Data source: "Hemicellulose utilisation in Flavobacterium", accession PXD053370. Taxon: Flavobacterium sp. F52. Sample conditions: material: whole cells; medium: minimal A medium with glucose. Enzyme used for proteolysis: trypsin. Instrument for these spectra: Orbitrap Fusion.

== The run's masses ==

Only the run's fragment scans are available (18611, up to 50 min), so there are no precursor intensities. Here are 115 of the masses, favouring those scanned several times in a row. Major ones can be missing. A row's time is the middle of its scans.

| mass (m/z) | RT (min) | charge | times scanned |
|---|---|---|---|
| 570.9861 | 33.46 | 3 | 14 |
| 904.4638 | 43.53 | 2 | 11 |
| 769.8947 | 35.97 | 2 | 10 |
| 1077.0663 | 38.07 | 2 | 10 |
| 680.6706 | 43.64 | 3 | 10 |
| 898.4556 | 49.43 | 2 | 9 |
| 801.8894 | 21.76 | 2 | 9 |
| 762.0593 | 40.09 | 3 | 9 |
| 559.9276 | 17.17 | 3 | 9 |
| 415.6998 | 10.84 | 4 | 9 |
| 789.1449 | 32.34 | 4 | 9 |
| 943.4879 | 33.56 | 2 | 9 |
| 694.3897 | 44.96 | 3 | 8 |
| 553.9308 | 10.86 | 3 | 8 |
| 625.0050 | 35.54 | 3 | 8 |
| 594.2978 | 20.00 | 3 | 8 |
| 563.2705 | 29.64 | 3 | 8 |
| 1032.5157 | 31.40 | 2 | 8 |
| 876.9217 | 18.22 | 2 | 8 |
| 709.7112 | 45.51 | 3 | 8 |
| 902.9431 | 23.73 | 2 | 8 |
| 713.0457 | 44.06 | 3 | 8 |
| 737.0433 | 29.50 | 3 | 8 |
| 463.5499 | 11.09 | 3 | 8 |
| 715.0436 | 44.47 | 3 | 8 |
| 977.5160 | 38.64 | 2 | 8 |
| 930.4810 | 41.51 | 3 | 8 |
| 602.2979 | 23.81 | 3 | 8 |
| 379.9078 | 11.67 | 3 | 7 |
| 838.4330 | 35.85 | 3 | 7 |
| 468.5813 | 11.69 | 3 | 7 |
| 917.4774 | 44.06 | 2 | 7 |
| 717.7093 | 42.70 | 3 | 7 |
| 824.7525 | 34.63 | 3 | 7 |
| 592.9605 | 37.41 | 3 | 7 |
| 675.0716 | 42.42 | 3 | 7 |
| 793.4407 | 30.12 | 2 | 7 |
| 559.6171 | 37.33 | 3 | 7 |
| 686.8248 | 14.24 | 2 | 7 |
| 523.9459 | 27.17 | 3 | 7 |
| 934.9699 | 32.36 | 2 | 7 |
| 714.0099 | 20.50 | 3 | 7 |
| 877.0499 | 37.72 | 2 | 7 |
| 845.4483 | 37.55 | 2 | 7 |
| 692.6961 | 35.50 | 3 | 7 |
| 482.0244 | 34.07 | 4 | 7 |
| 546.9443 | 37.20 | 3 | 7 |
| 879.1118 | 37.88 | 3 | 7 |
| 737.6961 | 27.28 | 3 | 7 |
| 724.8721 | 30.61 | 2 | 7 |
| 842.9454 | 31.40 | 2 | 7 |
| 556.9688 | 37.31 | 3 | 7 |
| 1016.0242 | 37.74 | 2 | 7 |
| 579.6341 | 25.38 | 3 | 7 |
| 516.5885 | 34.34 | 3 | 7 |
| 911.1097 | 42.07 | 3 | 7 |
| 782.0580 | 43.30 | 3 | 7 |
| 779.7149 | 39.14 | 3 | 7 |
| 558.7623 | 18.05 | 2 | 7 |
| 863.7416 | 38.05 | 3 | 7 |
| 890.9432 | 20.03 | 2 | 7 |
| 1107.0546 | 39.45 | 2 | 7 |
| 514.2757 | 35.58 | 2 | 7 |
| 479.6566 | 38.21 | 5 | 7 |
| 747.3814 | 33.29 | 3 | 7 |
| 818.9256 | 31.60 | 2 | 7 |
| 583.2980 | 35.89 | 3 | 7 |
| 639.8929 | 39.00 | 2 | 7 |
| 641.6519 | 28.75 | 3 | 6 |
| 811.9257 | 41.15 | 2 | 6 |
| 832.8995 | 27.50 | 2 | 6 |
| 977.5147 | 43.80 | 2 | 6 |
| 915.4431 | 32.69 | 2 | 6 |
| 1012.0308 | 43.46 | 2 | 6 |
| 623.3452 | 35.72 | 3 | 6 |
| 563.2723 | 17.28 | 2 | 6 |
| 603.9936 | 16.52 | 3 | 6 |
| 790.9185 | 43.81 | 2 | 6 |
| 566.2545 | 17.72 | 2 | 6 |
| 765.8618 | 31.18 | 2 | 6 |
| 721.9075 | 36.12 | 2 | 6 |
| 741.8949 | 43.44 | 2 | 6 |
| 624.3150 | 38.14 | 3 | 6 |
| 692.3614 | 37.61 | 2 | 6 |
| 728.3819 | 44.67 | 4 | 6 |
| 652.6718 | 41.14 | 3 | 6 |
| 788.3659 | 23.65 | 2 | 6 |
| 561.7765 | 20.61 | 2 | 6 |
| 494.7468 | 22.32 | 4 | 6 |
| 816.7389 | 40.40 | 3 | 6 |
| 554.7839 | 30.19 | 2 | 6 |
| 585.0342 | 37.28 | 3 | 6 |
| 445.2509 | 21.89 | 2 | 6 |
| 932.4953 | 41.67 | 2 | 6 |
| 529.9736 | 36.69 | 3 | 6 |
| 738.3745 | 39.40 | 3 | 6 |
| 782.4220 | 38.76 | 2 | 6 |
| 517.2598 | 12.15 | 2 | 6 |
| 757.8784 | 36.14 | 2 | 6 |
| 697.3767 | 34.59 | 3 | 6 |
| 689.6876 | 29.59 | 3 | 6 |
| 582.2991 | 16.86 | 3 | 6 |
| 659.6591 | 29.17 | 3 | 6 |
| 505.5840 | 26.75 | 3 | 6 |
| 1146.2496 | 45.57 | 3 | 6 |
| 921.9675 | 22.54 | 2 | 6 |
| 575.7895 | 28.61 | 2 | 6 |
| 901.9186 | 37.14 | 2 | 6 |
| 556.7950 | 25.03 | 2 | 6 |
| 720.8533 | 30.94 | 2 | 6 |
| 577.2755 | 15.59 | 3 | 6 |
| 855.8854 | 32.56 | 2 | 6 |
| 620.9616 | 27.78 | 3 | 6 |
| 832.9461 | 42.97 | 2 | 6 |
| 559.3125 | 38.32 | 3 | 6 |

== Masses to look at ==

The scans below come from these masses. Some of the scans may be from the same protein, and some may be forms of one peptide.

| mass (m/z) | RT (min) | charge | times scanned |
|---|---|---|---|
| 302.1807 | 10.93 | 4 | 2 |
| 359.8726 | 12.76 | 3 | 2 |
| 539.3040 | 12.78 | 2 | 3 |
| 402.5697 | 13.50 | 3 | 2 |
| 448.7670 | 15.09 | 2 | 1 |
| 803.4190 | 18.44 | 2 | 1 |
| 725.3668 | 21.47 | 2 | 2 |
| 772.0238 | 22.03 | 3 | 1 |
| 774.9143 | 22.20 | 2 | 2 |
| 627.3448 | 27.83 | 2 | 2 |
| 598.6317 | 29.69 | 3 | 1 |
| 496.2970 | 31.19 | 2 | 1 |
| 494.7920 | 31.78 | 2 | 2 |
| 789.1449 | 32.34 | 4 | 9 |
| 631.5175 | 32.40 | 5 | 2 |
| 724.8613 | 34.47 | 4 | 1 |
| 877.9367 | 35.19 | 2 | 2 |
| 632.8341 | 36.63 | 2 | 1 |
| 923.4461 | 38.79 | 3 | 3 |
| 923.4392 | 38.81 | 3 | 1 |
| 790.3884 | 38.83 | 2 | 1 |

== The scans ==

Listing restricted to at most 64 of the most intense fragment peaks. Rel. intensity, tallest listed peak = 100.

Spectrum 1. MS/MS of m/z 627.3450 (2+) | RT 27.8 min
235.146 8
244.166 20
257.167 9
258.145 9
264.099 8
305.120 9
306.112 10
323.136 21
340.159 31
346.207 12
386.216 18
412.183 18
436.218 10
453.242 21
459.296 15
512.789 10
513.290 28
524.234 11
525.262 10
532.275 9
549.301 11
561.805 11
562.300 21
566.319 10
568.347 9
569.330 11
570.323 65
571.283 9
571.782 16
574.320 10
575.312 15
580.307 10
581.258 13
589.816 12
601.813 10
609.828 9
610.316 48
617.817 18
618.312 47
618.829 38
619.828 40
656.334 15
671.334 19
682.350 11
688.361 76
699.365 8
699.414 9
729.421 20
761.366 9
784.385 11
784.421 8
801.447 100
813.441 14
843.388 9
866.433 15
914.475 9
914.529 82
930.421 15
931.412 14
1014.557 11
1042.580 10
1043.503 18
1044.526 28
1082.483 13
Peptide: NPQLINDLAQK
Confidence in the match: 0.99
Not ruled out: none
Ions assigned: y7 (801.447), y8 (914.529), y6 (688.361), y10(2+) (570.323), precursor-NH3(2+) (618.829), b3 (340.159), y9-NH3(2+) (513.290), b3-NH3 (323.136), b4 (453.242), y6-NH3 (671.334), y4 (459.296), y3 (346.207), b5-NH3 (549.301), y10-NH3(2+) (561.805), y9 (1042.580), b5 (566.319), b4-NH3 (436.218), y5 (574.320), y9-H2O(2+) (512.789), y2-NH3 (258.145), y7-NH3 (784.421)

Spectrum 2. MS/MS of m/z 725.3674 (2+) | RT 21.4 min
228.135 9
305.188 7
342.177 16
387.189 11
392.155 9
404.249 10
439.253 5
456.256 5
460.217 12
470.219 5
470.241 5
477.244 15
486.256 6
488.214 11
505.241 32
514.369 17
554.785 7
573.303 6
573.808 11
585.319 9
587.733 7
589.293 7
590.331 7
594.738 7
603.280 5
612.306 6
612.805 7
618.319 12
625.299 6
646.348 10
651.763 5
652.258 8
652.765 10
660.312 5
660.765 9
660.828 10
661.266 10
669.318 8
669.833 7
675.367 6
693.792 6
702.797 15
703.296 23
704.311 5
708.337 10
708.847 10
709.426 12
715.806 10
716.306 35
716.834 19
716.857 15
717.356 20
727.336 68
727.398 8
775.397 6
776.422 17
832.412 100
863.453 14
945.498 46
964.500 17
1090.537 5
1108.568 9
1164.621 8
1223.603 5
Peptide: INNYLGENQVGTK
Confidence in the match: 0.99
Not ruled out: none
Ions assigned: y8 (832.412), y9 (945.498), b4 (505.241), precursor-NH3(2+) 13C (717.356), b3 (342.177), precursor-NH3(2+) (716.857), a4 (477.244), b5 (618.319), b4-NH3 (488.214), y6 (646.348), y4 (404.249), int. NNY (392.155), y10 (1108.568), b2 (228.135), a5 (590.331), y3 (305.188), y10(2+) (554.785), y7 (775.397), y10-H2O (1090.537), y12-NH3(2+) (660.312)

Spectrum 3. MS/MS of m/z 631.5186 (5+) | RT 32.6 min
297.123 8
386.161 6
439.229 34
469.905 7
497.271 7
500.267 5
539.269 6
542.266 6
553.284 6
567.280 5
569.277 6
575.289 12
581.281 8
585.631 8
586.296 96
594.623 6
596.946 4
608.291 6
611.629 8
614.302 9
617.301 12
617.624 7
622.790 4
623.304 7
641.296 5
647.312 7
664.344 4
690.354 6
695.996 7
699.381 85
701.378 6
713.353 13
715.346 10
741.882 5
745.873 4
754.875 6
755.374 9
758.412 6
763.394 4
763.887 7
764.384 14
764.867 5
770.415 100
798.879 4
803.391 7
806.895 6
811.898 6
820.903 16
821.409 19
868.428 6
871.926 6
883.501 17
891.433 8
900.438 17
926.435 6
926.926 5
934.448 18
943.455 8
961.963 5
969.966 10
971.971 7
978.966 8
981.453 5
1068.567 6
Peptide: EKKEEIFAQHGGATNTGSAEGQIALFTYR
Confidence in the match: 0.90
Not ruled out: none
Ions assigned: y6 (770.415), y4 (586.296), y5 (699.381), y3 (439.229), b15(2+) 13C (821.409), b18-H2O(2+) (934.448), y17(2+) (900.438), y7 (883.501), b15(2+) (820.903), b13(2+) (713.353), b19-H2O(2+) (969.966), b14-NH3(2+) (755.374), b19(2+) (978.966), b18(2+) (943.455), b16(3+) (581.281), b17-NH3(2+) (891.433), b4-H2O (497.271), b20(3+) (695.996), b14(2+) (763.887), b15-H2O(2+) (811.898), y9 (1068.567), y4-NH3 (569.277), b14-H2O(2+) (754.875), int. KEEI (500.267)

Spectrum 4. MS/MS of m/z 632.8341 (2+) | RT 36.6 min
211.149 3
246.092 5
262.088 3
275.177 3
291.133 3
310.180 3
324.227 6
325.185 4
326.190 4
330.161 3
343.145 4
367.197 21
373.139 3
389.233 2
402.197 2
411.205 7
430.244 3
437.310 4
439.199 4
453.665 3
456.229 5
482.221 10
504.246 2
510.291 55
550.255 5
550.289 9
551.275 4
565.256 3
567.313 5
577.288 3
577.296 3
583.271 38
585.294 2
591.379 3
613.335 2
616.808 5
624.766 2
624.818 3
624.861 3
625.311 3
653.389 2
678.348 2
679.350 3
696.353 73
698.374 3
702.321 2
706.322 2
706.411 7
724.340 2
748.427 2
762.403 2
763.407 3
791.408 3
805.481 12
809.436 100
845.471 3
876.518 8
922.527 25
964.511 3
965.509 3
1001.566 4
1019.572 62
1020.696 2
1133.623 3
Peptide: MNPLLLTDGYK
Confidence in the match: 0.99
Not ruled out: none
Ions assigned: y7 (809.436), y6 (696.353), y9 (1019.572), y9(2+) (510.291), y5 (583.271), y8 (922.527), y3 (367.197), y4 (482.221), int. PLL (324.227), y10(2+) (567.313), b4 (456.229), b2 (246.092), int. PLLL (437.310), int. NPL (325.185), b3 (343.145), y9-H2O (1001.566), b4-NH3 (439.199), y5-H2O (565.256), y2 (310.180), y10 (1133.623), int. PLLLTD (653.389), y6-H2O (678.348)

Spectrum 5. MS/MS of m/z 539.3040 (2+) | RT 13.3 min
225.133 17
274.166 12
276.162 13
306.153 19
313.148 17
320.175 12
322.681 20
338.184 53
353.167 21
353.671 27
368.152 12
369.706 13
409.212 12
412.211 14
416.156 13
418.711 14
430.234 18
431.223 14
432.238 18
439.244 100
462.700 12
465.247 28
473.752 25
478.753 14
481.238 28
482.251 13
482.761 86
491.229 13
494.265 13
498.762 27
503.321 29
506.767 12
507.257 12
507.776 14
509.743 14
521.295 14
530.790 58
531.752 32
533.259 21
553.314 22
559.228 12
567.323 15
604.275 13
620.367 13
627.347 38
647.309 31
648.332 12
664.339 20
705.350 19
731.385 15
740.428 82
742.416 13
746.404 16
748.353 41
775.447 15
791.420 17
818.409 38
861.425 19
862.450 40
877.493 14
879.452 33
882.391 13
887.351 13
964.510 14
Peptide: ISHLTEHLK
Confidence in the match: 0.99
Not ruled out: none
Ions assigned: y7(2+) (439.244), y8(2+) (482.761), y6 (740.428), precursor-NH3(2+) (530.790), b3 (338.184), b7 (818.409), y5 (627.347), int. HLTE (481.238), y8-H2O(2+) (473.752), y8 (964.510), y7 (877.493), b3-H2O (320.175), int. TEH (368.152)

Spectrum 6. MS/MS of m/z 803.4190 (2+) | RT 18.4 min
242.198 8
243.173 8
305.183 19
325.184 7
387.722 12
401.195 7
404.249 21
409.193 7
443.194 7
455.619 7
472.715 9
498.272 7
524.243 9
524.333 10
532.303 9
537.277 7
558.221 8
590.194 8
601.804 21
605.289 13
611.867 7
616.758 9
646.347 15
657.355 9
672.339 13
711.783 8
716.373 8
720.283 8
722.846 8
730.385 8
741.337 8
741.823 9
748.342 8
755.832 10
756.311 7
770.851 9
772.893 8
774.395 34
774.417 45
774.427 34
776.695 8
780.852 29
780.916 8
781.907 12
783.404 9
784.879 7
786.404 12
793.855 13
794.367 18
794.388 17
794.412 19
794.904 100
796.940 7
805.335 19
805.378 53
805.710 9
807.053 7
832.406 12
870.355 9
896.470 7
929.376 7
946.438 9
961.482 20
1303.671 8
Relative to scan 2, the neutral mass is about 156.10 Da heavier. Shared peaks include scan 2's y3, y4, y6 and y8. Shifted by that mass: scan 2's b3 to 498.272 (b4 here), b5 to 774.427 (b6 here).
Peptide: RINNYLGENQVGTK
Confidence in the match: 0.90
Not ruled out: none
Ions assigned: precursor-NH3(2+) (794.904), b6 (774.427), y4 (404.249), b10(2+) (601.804), precursor-H2O(2+) (794.412), y3 (305.183), y6 (646.347), y8 (832.406), y5 (532.303), y13-H2O(2+) (716.373), a2 (242.198), b4 (498.272)

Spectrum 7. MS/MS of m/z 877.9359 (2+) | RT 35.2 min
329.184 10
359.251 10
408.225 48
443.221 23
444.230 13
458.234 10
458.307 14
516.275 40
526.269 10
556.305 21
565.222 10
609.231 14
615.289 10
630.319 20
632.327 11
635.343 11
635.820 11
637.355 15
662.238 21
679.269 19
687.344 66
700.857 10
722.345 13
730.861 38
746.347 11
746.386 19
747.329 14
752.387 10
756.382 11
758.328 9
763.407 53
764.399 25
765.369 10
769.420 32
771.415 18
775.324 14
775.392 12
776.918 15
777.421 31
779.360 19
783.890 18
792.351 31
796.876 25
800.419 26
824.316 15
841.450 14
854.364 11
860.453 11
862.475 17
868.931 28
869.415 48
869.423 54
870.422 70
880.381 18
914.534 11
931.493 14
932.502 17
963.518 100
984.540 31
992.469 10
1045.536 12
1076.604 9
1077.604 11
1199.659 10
Peptide: TTFDNNISVQNINFK
Confidence in the match: 0.90
Not ruled out: none
Ions assigned: precursor-NH3(2+) (869.423), y6 (763.407), y3 (408.225), precursor-H2O(2+) (868.931), y6-NH3 (746.386), y8-NH3 (932.502), y7 (862.475), y8-H2O (931.493), y5 (635.343), b9 (992.469)

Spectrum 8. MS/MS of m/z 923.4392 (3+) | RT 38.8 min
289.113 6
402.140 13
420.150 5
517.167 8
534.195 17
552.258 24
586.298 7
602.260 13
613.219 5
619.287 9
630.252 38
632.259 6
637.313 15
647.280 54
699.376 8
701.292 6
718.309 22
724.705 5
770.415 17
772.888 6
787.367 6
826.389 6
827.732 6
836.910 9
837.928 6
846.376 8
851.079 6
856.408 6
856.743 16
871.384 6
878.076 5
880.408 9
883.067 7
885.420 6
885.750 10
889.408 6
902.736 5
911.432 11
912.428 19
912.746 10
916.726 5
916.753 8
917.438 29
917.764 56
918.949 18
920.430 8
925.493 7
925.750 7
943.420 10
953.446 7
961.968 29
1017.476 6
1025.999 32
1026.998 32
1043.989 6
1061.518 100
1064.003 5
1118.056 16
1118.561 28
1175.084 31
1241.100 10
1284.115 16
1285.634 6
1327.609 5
Compared with scan 3, this peptide measures about 385.26 Da lighter. Shared peaks include scan 3's y4, y5 and y6.
Peptide: EEIFAQHGGATNTGSAEGQIALFTYR
Confidence in the match: 0.60
Not ruled out: none
Ions assigned: precursor-NH3(3+) (917.764), y20(2+) (1025.999), precursor-H2O(3+) (917.438), b8 (912.428), y6 (770.415), b19(2+) (943.420), b12-H2O(2+) (619.287), y5 (699.376), y18-NH3(2+) (920.430), y4 (586.298), y16-NH3(2+) (856.408), y20-NH3(2+) (1017.476)

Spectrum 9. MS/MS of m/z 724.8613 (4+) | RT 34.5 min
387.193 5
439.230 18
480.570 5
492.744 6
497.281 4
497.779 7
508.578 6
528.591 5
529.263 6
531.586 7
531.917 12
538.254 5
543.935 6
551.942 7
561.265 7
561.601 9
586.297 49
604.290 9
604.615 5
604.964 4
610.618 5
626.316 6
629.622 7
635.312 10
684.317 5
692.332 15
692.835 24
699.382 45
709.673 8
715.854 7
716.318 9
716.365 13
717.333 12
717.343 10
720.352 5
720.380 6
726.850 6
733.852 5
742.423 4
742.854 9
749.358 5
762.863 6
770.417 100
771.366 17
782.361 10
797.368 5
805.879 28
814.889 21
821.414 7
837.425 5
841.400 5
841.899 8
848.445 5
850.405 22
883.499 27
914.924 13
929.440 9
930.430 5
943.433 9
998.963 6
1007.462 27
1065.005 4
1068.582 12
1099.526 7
Compared with scan 3, the neutral mass is about 257.14 Da lighter. Shared peaks include that scan's y3, y4, y5, y6, y7 and y9. Moved by the same mass, divided by the ion's charge: scan 3's b14(2+) to 635.312 (b12(2+) here), b15(2+) to 692.332 (b13(2+) here), b18(2+) to 814.889 (b16(2+) here), b19(2+) to 850.405 (b17(2+) here).
Peptide: KEEIFAQHGGATNTGSAEGQIALFTYR
Confidence in the match: 0.99
Not ruled out: none
Ions assigned: y6 (770.417), y4 (586.297), y5 (699.382), b16-H2O(2+) (805.879), y7 (883.499), b20(2+) (1007.462), y26(4+) (692.835), b17(2+) (850.405), b16(2+) (814.889), y3 (439.230), b15(2+) (771.366), b13(2+) (692.332), b18(2+) (914.924), y9 (1068.582), b12(2+) (635.312), b19(2+) (943.433), b14(2+) (742.854), b17-NH3(2+) (841.899), b21(3+) (709.673), b22(2+) (1099.526), b12-H2O(2+) (626.316), b20-NH3(2+) (998.963), b15-NH3(2+) (762.863), b14-H2O(2+) (733.852), b17-H2O(2+) (841.400), precursor-H2O(4+) (720.352), y24(3+) (837.425), y8-H2O(2+) (497.281)

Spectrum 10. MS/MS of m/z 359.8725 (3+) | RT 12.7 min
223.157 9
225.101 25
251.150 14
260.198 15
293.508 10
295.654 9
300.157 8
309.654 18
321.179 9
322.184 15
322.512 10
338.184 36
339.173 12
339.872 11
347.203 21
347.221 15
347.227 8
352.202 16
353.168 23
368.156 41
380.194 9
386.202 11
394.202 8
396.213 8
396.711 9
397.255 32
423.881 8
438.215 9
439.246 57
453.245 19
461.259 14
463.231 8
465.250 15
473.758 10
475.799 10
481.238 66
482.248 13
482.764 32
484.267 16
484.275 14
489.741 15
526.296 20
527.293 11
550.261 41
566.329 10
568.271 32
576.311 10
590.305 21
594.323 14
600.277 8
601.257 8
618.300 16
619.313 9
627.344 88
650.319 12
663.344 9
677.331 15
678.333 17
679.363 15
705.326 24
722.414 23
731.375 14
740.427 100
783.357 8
The same neutral mass as scan 5, at another charge. Recurring here: that scan's b3, y5, y6, y7(2+) and y8(2+).
Peptide: ISHLTEHLK
Confidence in the match: 0.99
Not ruled out: none
Ions assigned: y6 (740.427), y5 (627.344), int. HLTE (481.238), y7(2+) (439.246), int. TEH (368.156), b3 (338.184), y8(2+) (482.764), y3 (397.255), y6-H2O (722.414), y4 (526.296), y2 (260.198), y8-H2O(2+) (473.758), b6-H2O (663.344), int. EHL (380.194)

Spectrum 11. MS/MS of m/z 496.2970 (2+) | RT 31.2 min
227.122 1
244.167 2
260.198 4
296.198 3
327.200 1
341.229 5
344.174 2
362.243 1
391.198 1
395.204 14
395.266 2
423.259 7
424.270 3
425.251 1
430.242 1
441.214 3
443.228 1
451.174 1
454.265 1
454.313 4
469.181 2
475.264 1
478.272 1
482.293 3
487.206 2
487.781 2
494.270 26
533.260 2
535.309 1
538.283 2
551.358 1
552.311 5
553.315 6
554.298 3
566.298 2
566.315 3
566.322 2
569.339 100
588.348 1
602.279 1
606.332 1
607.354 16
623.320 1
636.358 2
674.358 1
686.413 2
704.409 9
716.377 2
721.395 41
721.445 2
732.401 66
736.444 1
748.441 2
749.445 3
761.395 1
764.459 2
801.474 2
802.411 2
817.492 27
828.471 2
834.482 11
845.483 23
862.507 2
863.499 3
Peptide: RALLDYLK
Confidence in the match: 0.99
Not ruled out: none
Ions assigned: b5 (569.339), b6 (732.401), a7 (817.492), b7 (845.483), a6 (704.409), y3 (423.259), b3 (341.229), b5-NH3 (552.311), y2 (260.198), b4 (454.313), b7-NH3 (828.471), precursor-NH3(2+) (487.781), y6 (764.459), y4 (538.283)

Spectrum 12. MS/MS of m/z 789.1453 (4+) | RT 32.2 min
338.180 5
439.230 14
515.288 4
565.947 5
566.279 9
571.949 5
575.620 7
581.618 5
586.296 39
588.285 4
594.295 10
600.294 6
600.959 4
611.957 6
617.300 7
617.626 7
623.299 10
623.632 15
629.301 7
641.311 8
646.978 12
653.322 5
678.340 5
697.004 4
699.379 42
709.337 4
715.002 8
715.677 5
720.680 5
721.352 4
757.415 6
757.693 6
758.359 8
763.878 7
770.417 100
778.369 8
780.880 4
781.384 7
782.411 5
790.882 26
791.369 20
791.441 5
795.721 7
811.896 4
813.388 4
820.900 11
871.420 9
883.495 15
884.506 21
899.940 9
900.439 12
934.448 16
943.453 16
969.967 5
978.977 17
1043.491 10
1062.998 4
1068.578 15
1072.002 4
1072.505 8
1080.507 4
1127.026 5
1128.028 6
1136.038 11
The same neutral mass as scan 3, at another charge and at about the same time. Recurring here: that scan's b19(2+), y3, y4, y5, y6, y7, y9 and y17(2+).
Peptide: EKKEEIFAQHGGATNTGSAEGQIALFTYR
Confidence in the match: 0.99
Not ruled out: none
Ions assigned: y6 (770.417), y5 (699.379), y4 (586.296), b19(2+) (978.977), b18-H2O(2+) (934.448), b18(2+) (943.453), y7 (883.495), y9 (1068.578), y3 (439.230), y17(2+) (900.439), b15(2+) (820.900), b22(2+) (1136.038), b20(2+) (1043.491), b16(2+) (871.420), b17(2+) (899.940), b21(3+) (715.002), b21(2+) 13C (1072.505), b14(2+) (763.878), b18(3+) (629.301), b22(3+) (757.693), b6 (757.415), b17(3+) (600.294), b22-H2O(2+) (1127.026), y2 (338.180), b19-H2O(2+) (969.967), y12(2+) (678.340), b4 (515.288), b21(2+) (1072.002), b21-H2O(2+) (1062.998), b15-H2O(2+) (811.896)

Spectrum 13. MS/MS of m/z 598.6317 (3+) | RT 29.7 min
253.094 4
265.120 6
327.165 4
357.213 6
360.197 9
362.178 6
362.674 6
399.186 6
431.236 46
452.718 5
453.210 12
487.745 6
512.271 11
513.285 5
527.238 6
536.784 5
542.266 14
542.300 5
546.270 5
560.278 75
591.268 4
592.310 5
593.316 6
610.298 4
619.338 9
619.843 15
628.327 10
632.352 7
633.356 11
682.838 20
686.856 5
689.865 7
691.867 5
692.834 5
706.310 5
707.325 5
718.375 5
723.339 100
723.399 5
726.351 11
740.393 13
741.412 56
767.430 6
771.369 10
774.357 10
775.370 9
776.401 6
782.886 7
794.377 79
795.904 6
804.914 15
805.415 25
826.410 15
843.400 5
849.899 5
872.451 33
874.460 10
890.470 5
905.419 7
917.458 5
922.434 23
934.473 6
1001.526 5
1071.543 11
Peptide: TKPVSDLMQAYEAGQR
Confidence in the match: 0.99
Not ruled out: none
Ions assigned: y6 (723.339), y7 (794.377), y5 (560.278), b7 (741.412), y4 (431.236), b8 (872.451), y8 (922.434), y5-H2O (542.266), y8-NH3(2+) (453.210), int. PVSDL (512.271), b10 (1071.543), y14-NH3(2+) (774.357), b6 (628.327), y3 (360.197), y9(2+) (527.238), int. PVSD (399.186), y6(2+) (362.178), b7-H2O (723.399), y8-H2O(2+) (452.718), y6-NH3 (706.310)

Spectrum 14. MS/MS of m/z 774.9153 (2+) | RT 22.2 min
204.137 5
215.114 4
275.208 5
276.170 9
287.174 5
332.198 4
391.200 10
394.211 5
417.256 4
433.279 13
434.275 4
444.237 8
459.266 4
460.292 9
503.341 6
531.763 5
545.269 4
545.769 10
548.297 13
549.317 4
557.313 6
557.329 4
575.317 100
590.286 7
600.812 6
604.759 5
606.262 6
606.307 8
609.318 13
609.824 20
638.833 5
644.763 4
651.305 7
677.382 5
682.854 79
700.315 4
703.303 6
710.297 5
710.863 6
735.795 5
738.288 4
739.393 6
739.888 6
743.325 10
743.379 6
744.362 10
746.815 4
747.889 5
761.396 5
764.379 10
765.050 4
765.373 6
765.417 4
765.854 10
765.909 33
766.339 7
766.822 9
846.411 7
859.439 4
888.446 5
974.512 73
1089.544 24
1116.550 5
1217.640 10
Peptide: AIFKDPITDDGTKK
Confidence in the match: 0.99
Not ruled out: none
Ions assigned: b5 (575.317), y12(2+) (682.854), y9 (974.512), precursor-H2O(2+) (765.909), y10 (1089.544), y4 (433.279), y5 (548.297), y11(2+) (609.318), y11 (1217.640), y7 (764.379), b4 (460.292), int. FK (276.170), b5-H2O (557.313), y13(2+) 13C (739.888), y11-NH3(2+) (600.812), y13(2+) (739.393), b10 (1116.550), y2 (275.208), y8-H2O (859.439), b3 (332.198), y10(2+) (545.269)

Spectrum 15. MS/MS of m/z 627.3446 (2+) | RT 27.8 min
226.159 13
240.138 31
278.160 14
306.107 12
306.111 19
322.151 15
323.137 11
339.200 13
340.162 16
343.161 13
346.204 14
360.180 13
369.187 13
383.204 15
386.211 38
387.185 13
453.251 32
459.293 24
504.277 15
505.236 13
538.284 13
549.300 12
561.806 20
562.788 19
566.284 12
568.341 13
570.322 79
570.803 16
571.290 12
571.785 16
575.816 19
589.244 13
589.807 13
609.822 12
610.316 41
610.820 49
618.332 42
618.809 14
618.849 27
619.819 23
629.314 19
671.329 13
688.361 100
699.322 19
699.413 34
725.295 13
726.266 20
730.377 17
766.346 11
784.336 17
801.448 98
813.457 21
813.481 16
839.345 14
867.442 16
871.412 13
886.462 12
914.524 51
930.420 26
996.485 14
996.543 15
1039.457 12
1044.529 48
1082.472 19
The same precursor as scan 1 and at about the same time. Shared peaks include that scan's b3, b4, y3, y4, y6, y7, y8 and y10(2+).
Peptide: NPQLINDLAQK
Confidence in the match: 0.99
Not ruled out: none
Ions assigned: y6 (688.361), y7 (801.448), y10(2+) (570.322), y8 (914.524), precursor-H2O(2+) (618.332), b4 (453.251), y4 (459.293), y10-NH3(2+) (561.806), b3 (340.162), b3-H2O (322.151), y3 (346.204), y6-NH3 (671.329), int. IND (343.161), int. PQL (339.200), b5-NH3 (549.300), b3-NH3 (323.137)

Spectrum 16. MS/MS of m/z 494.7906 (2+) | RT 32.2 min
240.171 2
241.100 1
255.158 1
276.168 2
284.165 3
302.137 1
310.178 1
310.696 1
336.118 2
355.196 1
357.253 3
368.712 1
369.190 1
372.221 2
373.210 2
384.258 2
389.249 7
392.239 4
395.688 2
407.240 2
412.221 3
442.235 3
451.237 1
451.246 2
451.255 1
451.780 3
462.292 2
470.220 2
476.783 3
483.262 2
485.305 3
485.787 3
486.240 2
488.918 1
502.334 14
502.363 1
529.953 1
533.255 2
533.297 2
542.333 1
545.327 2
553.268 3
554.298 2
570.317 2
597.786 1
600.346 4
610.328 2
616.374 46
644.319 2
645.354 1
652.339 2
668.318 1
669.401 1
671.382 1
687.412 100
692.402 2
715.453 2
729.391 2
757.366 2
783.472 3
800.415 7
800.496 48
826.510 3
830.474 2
Peptide: STIANLLTR
Confidence in the match: 0.99
Not ruled out: none
Ions assigned: y6 (687.412), y7 (800.496), y5 (616.374), y4 (502.334), y3 (389.249), y7-NH3(2+) (392.239), b6 (600.346), b3-H2O (284.165), y7-NH3 (783.472), precursor-H2O(2+) (485.787), y4-NH3 (485.305), b5-NH3 (470.220), b4 (373.210), y2 (276.168), y3-NH3 (372.221), b4-H2O (355.196), y6-H2O (669.401)

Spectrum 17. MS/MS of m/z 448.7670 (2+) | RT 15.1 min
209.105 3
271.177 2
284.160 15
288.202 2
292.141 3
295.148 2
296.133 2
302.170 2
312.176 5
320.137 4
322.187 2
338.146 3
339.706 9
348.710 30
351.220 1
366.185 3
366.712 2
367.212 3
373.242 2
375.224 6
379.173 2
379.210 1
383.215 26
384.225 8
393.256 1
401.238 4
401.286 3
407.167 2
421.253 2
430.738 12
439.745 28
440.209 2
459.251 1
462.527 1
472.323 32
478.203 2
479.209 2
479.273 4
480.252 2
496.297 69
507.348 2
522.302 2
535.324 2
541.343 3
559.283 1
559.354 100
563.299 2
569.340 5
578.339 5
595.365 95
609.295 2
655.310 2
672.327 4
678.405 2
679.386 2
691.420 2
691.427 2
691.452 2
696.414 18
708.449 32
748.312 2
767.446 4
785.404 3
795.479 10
Peptide: TSIVIAHR
Confidence in the match: 0.99
Not ruled out: none
Ions assigned: y5 (595.365), y4 (496.297), y6 (708.449), y3 (383.215), b3-H2O (284.160), y7 (795.479), y5-NH3 (578.339), y2 (312.176), b4 (401.238), y4-NH3 (479.273), y3-NH3 (366.185), int. AH (209.105), y6-NH3 (691.427), b3 (302.170), a4 (373.242), y2-NH3 (295.148), int. VIAH (421.253), int. IAH (322.187)

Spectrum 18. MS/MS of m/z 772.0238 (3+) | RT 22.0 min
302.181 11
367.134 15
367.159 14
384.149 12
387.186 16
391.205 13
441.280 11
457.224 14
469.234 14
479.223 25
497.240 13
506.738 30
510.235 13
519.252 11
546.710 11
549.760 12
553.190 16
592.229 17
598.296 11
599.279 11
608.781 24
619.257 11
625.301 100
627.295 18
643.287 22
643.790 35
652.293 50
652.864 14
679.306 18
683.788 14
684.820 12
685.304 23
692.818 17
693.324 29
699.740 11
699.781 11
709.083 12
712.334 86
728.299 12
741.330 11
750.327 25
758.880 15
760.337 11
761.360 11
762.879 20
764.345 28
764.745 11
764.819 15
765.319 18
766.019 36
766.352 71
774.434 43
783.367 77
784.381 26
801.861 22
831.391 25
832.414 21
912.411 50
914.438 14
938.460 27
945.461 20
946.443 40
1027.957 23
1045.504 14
Peptide: FIEKEYQYDSVEASPESHR
Confidence in the match: 0.90
Not ruled out: none
Ions assigned: y5 (625.301), y6 (712.334), y7 (783.367), b12(2+) (766.352), b10(2+) (652.293), y8 (912.411), precursor-H2O(3+) (766.019), b10-NH3(2+) (643.790), b11-NH3(2+) (693.324), b7 (938.460), b9(2+) (608.781), y17(3+) (685.304), b10-H2O(2+) (643.287), b13(2+) (801.861), b11-H2O(2+) (692.818), int. EKE (387.186), y9-H2O(2+) (497.240), y4-H2O (510.235), y10(2+) (549.760)

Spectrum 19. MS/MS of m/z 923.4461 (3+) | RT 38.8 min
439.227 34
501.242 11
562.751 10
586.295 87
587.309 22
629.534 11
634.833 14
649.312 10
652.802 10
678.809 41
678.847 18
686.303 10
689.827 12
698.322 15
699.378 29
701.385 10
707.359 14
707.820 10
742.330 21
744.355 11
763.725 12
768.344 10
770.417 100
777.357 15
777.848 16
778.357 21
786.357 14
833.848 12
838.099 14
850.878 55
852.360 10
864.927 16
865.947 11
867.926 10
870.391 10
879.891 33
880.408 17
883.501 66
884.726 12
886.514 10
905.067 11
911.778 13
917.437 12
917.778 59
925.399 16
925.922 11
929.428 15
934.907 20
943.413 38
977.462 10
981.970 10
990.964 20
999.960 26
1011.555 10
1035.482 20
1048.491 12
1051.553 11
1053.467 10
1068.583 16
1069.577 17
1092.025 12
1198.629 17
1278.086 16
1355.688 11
Relative to scan 9, this peptide measures about 128.10 Da lighter. Shared peaks include scan 9's y3, y4, y5, y6, y7 and y9. Shifted by that mass, divided by the ion's charge: scan 9's b14(2+) to 678.809 (b13(2+) here), b17(2+) to 786.357 (b16(2+) here), b18(2+) to 850.878 (b17(2+) here), b20(2+) to 943.413 (b19(2+) here), b22(2+) to 1035.482 (b21(2+) here).
Peptide: EEIFAQHGGATNTGSAEGQIALFTYR
Confidence in the match: 0.90
Not ruled out: none
Ions assigned: y6 (770.417), y4 (586.295), y7 (883.501), b17(2+) (850.878), b13(2+) (678.809), b19(2+) (943.413), y3 (439.227), y5 (699.378), b20(2+) (999.960), b15-NH3(2+) (742.330), b21(2+) (1035.482), b19-NH3(2+) (934.907), y9 13C (1069.577), y16(2+) (864.927), b16-NH3(2+) (777.848), y9 (1068.583), b16-H2O(2+) (777.357), b14-H2O(2+) (698.322), y11(2+) (634.833), b16(2+) (786.357), b22(2+) (1092.025), precursor-H2O(3+) (917.437), y9-NH3 (1051.553), y12 (1355.688), b11-NH3(2+) (562.751), y8 (1011.555)

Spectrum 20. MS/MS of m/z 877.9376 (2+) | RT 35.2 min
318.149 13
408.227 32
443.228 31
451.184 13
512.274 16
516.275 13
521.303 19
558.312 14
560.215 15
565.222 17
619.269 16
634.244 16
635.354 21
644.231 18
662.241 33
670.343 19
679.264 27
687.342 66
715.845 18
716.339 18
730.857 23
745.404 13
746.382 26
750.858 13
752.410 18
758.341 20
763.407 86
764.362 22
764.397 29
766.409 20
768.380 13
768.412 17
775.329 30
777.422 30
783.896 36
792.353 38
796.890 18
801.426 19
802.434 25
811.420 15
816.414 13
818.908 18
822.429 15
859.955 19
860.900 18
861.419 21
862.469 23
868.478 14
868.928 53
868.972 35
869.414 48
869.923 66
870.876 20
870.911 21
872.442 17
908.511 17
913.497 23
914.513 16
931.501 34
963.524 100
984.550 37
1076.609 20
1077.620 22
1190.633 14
Same precursor as scan 7 and at about the same time. Shared peaks include scan 7's y3, y5, y6 and y7.
Peptide: TTFDNNISVQNINFK
Confidence in the match: 0.90
Not ruled out: none
Ions assigned: y6 (763.407), precursor-NH3(2+) 13C (869.923), precursor-H2O(2+) (868.928), precursor-NH3(2+) (869.414), y8-H2O (931.501), y3 (408.227), y6-NH3 (746.382), y7 (862.469), y5 (635.354), y4 (521.303), y14-NH3(2+) (818.908), y13-NH3(2+) (768.380)

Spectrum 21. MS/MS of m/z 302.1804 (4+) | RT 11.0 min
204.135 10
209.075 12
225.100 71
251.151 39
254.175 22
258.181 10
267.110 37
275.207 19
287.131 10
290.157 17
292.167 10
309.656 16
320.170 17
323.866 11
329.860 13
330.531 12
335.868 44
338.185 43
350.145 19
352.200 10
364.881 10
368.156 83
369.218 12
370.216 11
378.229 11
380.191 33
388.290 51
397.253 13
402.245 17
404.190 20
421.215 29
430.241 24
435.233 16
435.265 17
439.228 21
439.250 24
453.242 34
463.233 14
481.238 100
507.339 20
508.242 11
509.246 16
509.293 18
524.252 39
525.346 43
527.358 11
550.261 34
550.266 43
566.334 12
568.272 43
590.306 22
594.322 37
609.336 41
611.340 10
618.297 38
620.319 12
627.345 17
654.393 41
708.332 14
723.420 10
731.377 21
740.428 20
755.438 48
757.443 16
Against scan 10, this peptide measures about 128.10 Da heavier. Shared peaks include scan 10's b3. Shifted by that mass: that scan's y2 to 388.290 (y3 here), y3 to 525.346 (y4 here), y4 to 654.393 (y5 here), y5 to 755.438 (y6 here).
Peptide: ISHLTEHLKK
Confidence in the match: 0.99
Not ruled out: none
Ions assigned: int. HLTE (481.238), int. TEH (368.156), y3 (388.290), y6 (755.438), y8(3+) (335.868), b3 (338.185), y4 (525.346), y5 (654.393), int. EHL (380.191), int. SHLT (439.228), y4-H2O (507.339), int. TEH-H2O (350.145), y2 (275.207), b3-H2O (320.170), y6-H2O(2+) (369.218), y6(2+) (378.229), y2-NH3 (258.181), int. HLT (352.200), y9(3+) (364.881)

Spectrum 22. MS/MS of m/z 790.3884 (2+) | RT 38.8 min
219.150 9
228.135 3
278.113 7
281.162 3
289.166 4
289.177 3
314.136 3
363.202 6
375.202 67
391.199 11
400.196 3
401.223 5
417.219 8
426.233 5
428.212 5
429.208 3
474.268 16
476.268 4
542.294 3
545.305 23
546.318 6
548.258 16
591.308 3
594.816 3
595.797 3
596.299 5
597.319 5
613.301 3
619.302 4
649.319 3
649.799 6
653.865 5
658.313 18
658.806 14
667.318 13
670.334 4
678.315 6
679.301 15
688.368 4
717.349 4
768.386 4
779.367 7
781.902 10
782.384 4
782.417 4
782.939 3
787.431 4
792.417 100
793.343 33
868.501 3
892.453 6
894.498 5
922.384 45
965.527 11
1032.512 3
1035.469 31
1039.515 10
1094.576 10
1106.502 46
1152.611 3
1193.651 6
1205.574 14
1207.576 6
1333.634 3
Peptide: FVQVALENMMQNR
Confidence in the match: 0.99
Not ruled out: none
Ions assigned: b3 (375.202), y9 (1106.502), y7 (922.384), y6 (793.343), y8 (1035.469), b5 (545.305), y11-H2O(2+) (658.313), b4 (474.268), y4 (548.258), y5 (679.301), y11-NH3(2+) (658.806), y10 (1205.574), y11(2+) (667.318), a2 (219.150), y3 (417.219), int. ALEN (428.212), b7 (787.431), y2 (289.166), int. VQ (228.135), y3-NH3 (400.196), b9 (1032.512), y11 (1333.634)

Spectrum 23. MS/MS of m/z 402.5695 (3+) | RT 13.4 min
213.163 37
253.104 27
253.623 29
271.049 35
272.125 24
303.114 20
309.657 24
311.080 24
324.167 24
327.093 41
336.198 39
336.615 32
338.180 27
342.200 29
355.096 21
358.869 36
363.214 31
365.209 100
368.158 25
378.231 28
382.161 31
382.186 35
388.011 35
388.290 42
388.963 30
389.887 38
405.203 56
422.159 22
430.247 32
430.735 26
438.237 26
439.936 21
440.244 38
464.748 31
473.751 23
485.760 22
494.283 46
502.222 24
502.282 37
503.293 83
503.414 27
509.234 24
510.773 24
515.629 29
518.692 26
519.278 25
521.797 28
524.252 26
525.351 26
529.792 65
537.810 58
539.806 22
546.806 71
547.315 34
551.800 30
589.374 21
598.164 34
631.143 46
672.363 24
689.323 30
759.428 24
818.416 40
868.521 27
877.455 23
Same neutral mass as scan 21, at another charge, but 2 min later. Recurring here: that scan's b3, y3, y4 and y6(2+).
Peptide: ISHLTEHLKK
Confidence in the match: 0.98
Not ruled out: none
Ions assigned: y8(2+) (503.293), y9(2+) (546.806), y9-H2O(2+) (537.810), y8-H2O(2+) (494.283), y3 (388.290), b7 (818.416), y6(2+) (378.231), b9-NH3(2+) (521.797), b3 (338.180), y7 (868.521), y4 (525.351), int. TEH (368.158)

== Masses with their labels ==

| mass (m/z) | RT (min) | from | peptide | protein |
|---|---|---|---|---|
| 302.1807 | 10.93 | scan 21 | ISHLTEHLKK | rpsO |
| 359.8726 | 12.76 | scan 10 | ISHLTEHLK | rpsO |
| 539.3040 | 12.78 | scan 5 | ISHLTEHLK | rpsO |
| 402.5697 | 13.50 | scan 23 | ISHLTEHLKK | rpsO |
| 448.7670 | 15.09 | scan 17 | TSIVIAHR | Multidrug export ATP-binding/permease protein (A0AAC9D2B6) |
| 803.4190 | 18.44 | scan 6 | RINNYLGENQVGTK | Nicotinamide phosphoribosyltransferase (A0AAI8GB19) |
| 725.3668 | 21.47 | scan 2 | INNYLGENQVGTK | Nicotinamide phosphoribosyltransferase (A0AAI8GB19) |
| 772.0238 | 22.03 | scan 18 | FIEKEYQYDSVEASPESHR | - |
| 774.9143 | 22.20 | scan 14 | AIFKDPITDDGTKK | a variant or close relative of Nicotinamide phosphoribosyltransferase (A0AAI8GB19) |
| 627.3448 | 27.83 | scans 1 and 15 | NPQLINDLAQK | hisF |
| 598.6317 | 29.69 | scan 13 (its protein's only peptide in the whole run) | TKPVSDLMQAYEAGQR | Pyridoxal phosphate homeostasis protein (A0A444VSM6) (rests on one peptide) |
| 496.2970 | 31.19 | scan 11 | RALLDYLK | rpsO |
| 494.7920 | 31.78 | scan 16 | STIANLLTR | Multidrug export ATP-binding/permease protein (A0AAC9D2B6) |
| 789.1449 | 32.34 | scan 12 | EKKEEIFAQHGGATNTGSAEGQIALFTYR | rpsO |
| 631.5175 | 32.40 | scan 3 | EKKEEIFAQHGGATNTGSAEGQIALFTYR | rpsO |
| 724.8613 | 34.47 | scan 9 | KEEIFAQHGGATNTGSAEGQIALFTYR | rpsO |
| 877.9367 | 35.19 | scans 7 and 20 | TTFDNNISVQNINFK | Multidrug export ATP-binding/permease protein (A0AAC9D2B6) |
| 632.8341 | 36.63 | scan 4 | MNPLLLTDGYK | Nicotinamide phosphoribosyltransferase (A0AAI8GB19) |
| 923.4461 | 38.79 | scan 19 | EEIFAQHGGATNTGSAEGQIALFTYR | rpsO |
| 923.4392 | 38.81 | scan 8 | EEIFAQHGGATNTGSAEGQIALFTYR (uncertain) | rpsO, if the peptide is right |
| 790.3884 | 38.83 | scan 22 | FVQVALENMMQNR | Multidrug export ATP-binding/permease protein (A0AAC9D2B6) |

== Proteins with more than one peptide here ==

- Scans 2, 4, 6 and 14: 4 peptides of Nicotinamide phosphoribosyltransferase (UN65_08125, A0AAI8GB19, Flavobacterium columnare) or of its close relatives.
- Scans 3, 5, 9, 10, 11, 12, 19, 21 and 23: 6 peptides of Small ribosomal subunit protein uS15 (rpsO, A0A1G5B0E8, Flavobacterium anhuiense). These scans cover residues 6-44 and 63-70 of its 88 residues. Scan 8 may belong here too.
- Scans 7, 16, 17, 20 and 22: 4 peptides of Multidrug export ATP-binding/permease protein (BB050_02391, A0AAC9D2B6, Flavobacterium anhuiense). These scans cover residues 365-379, 410-418 and 544-564 of its 609 residues.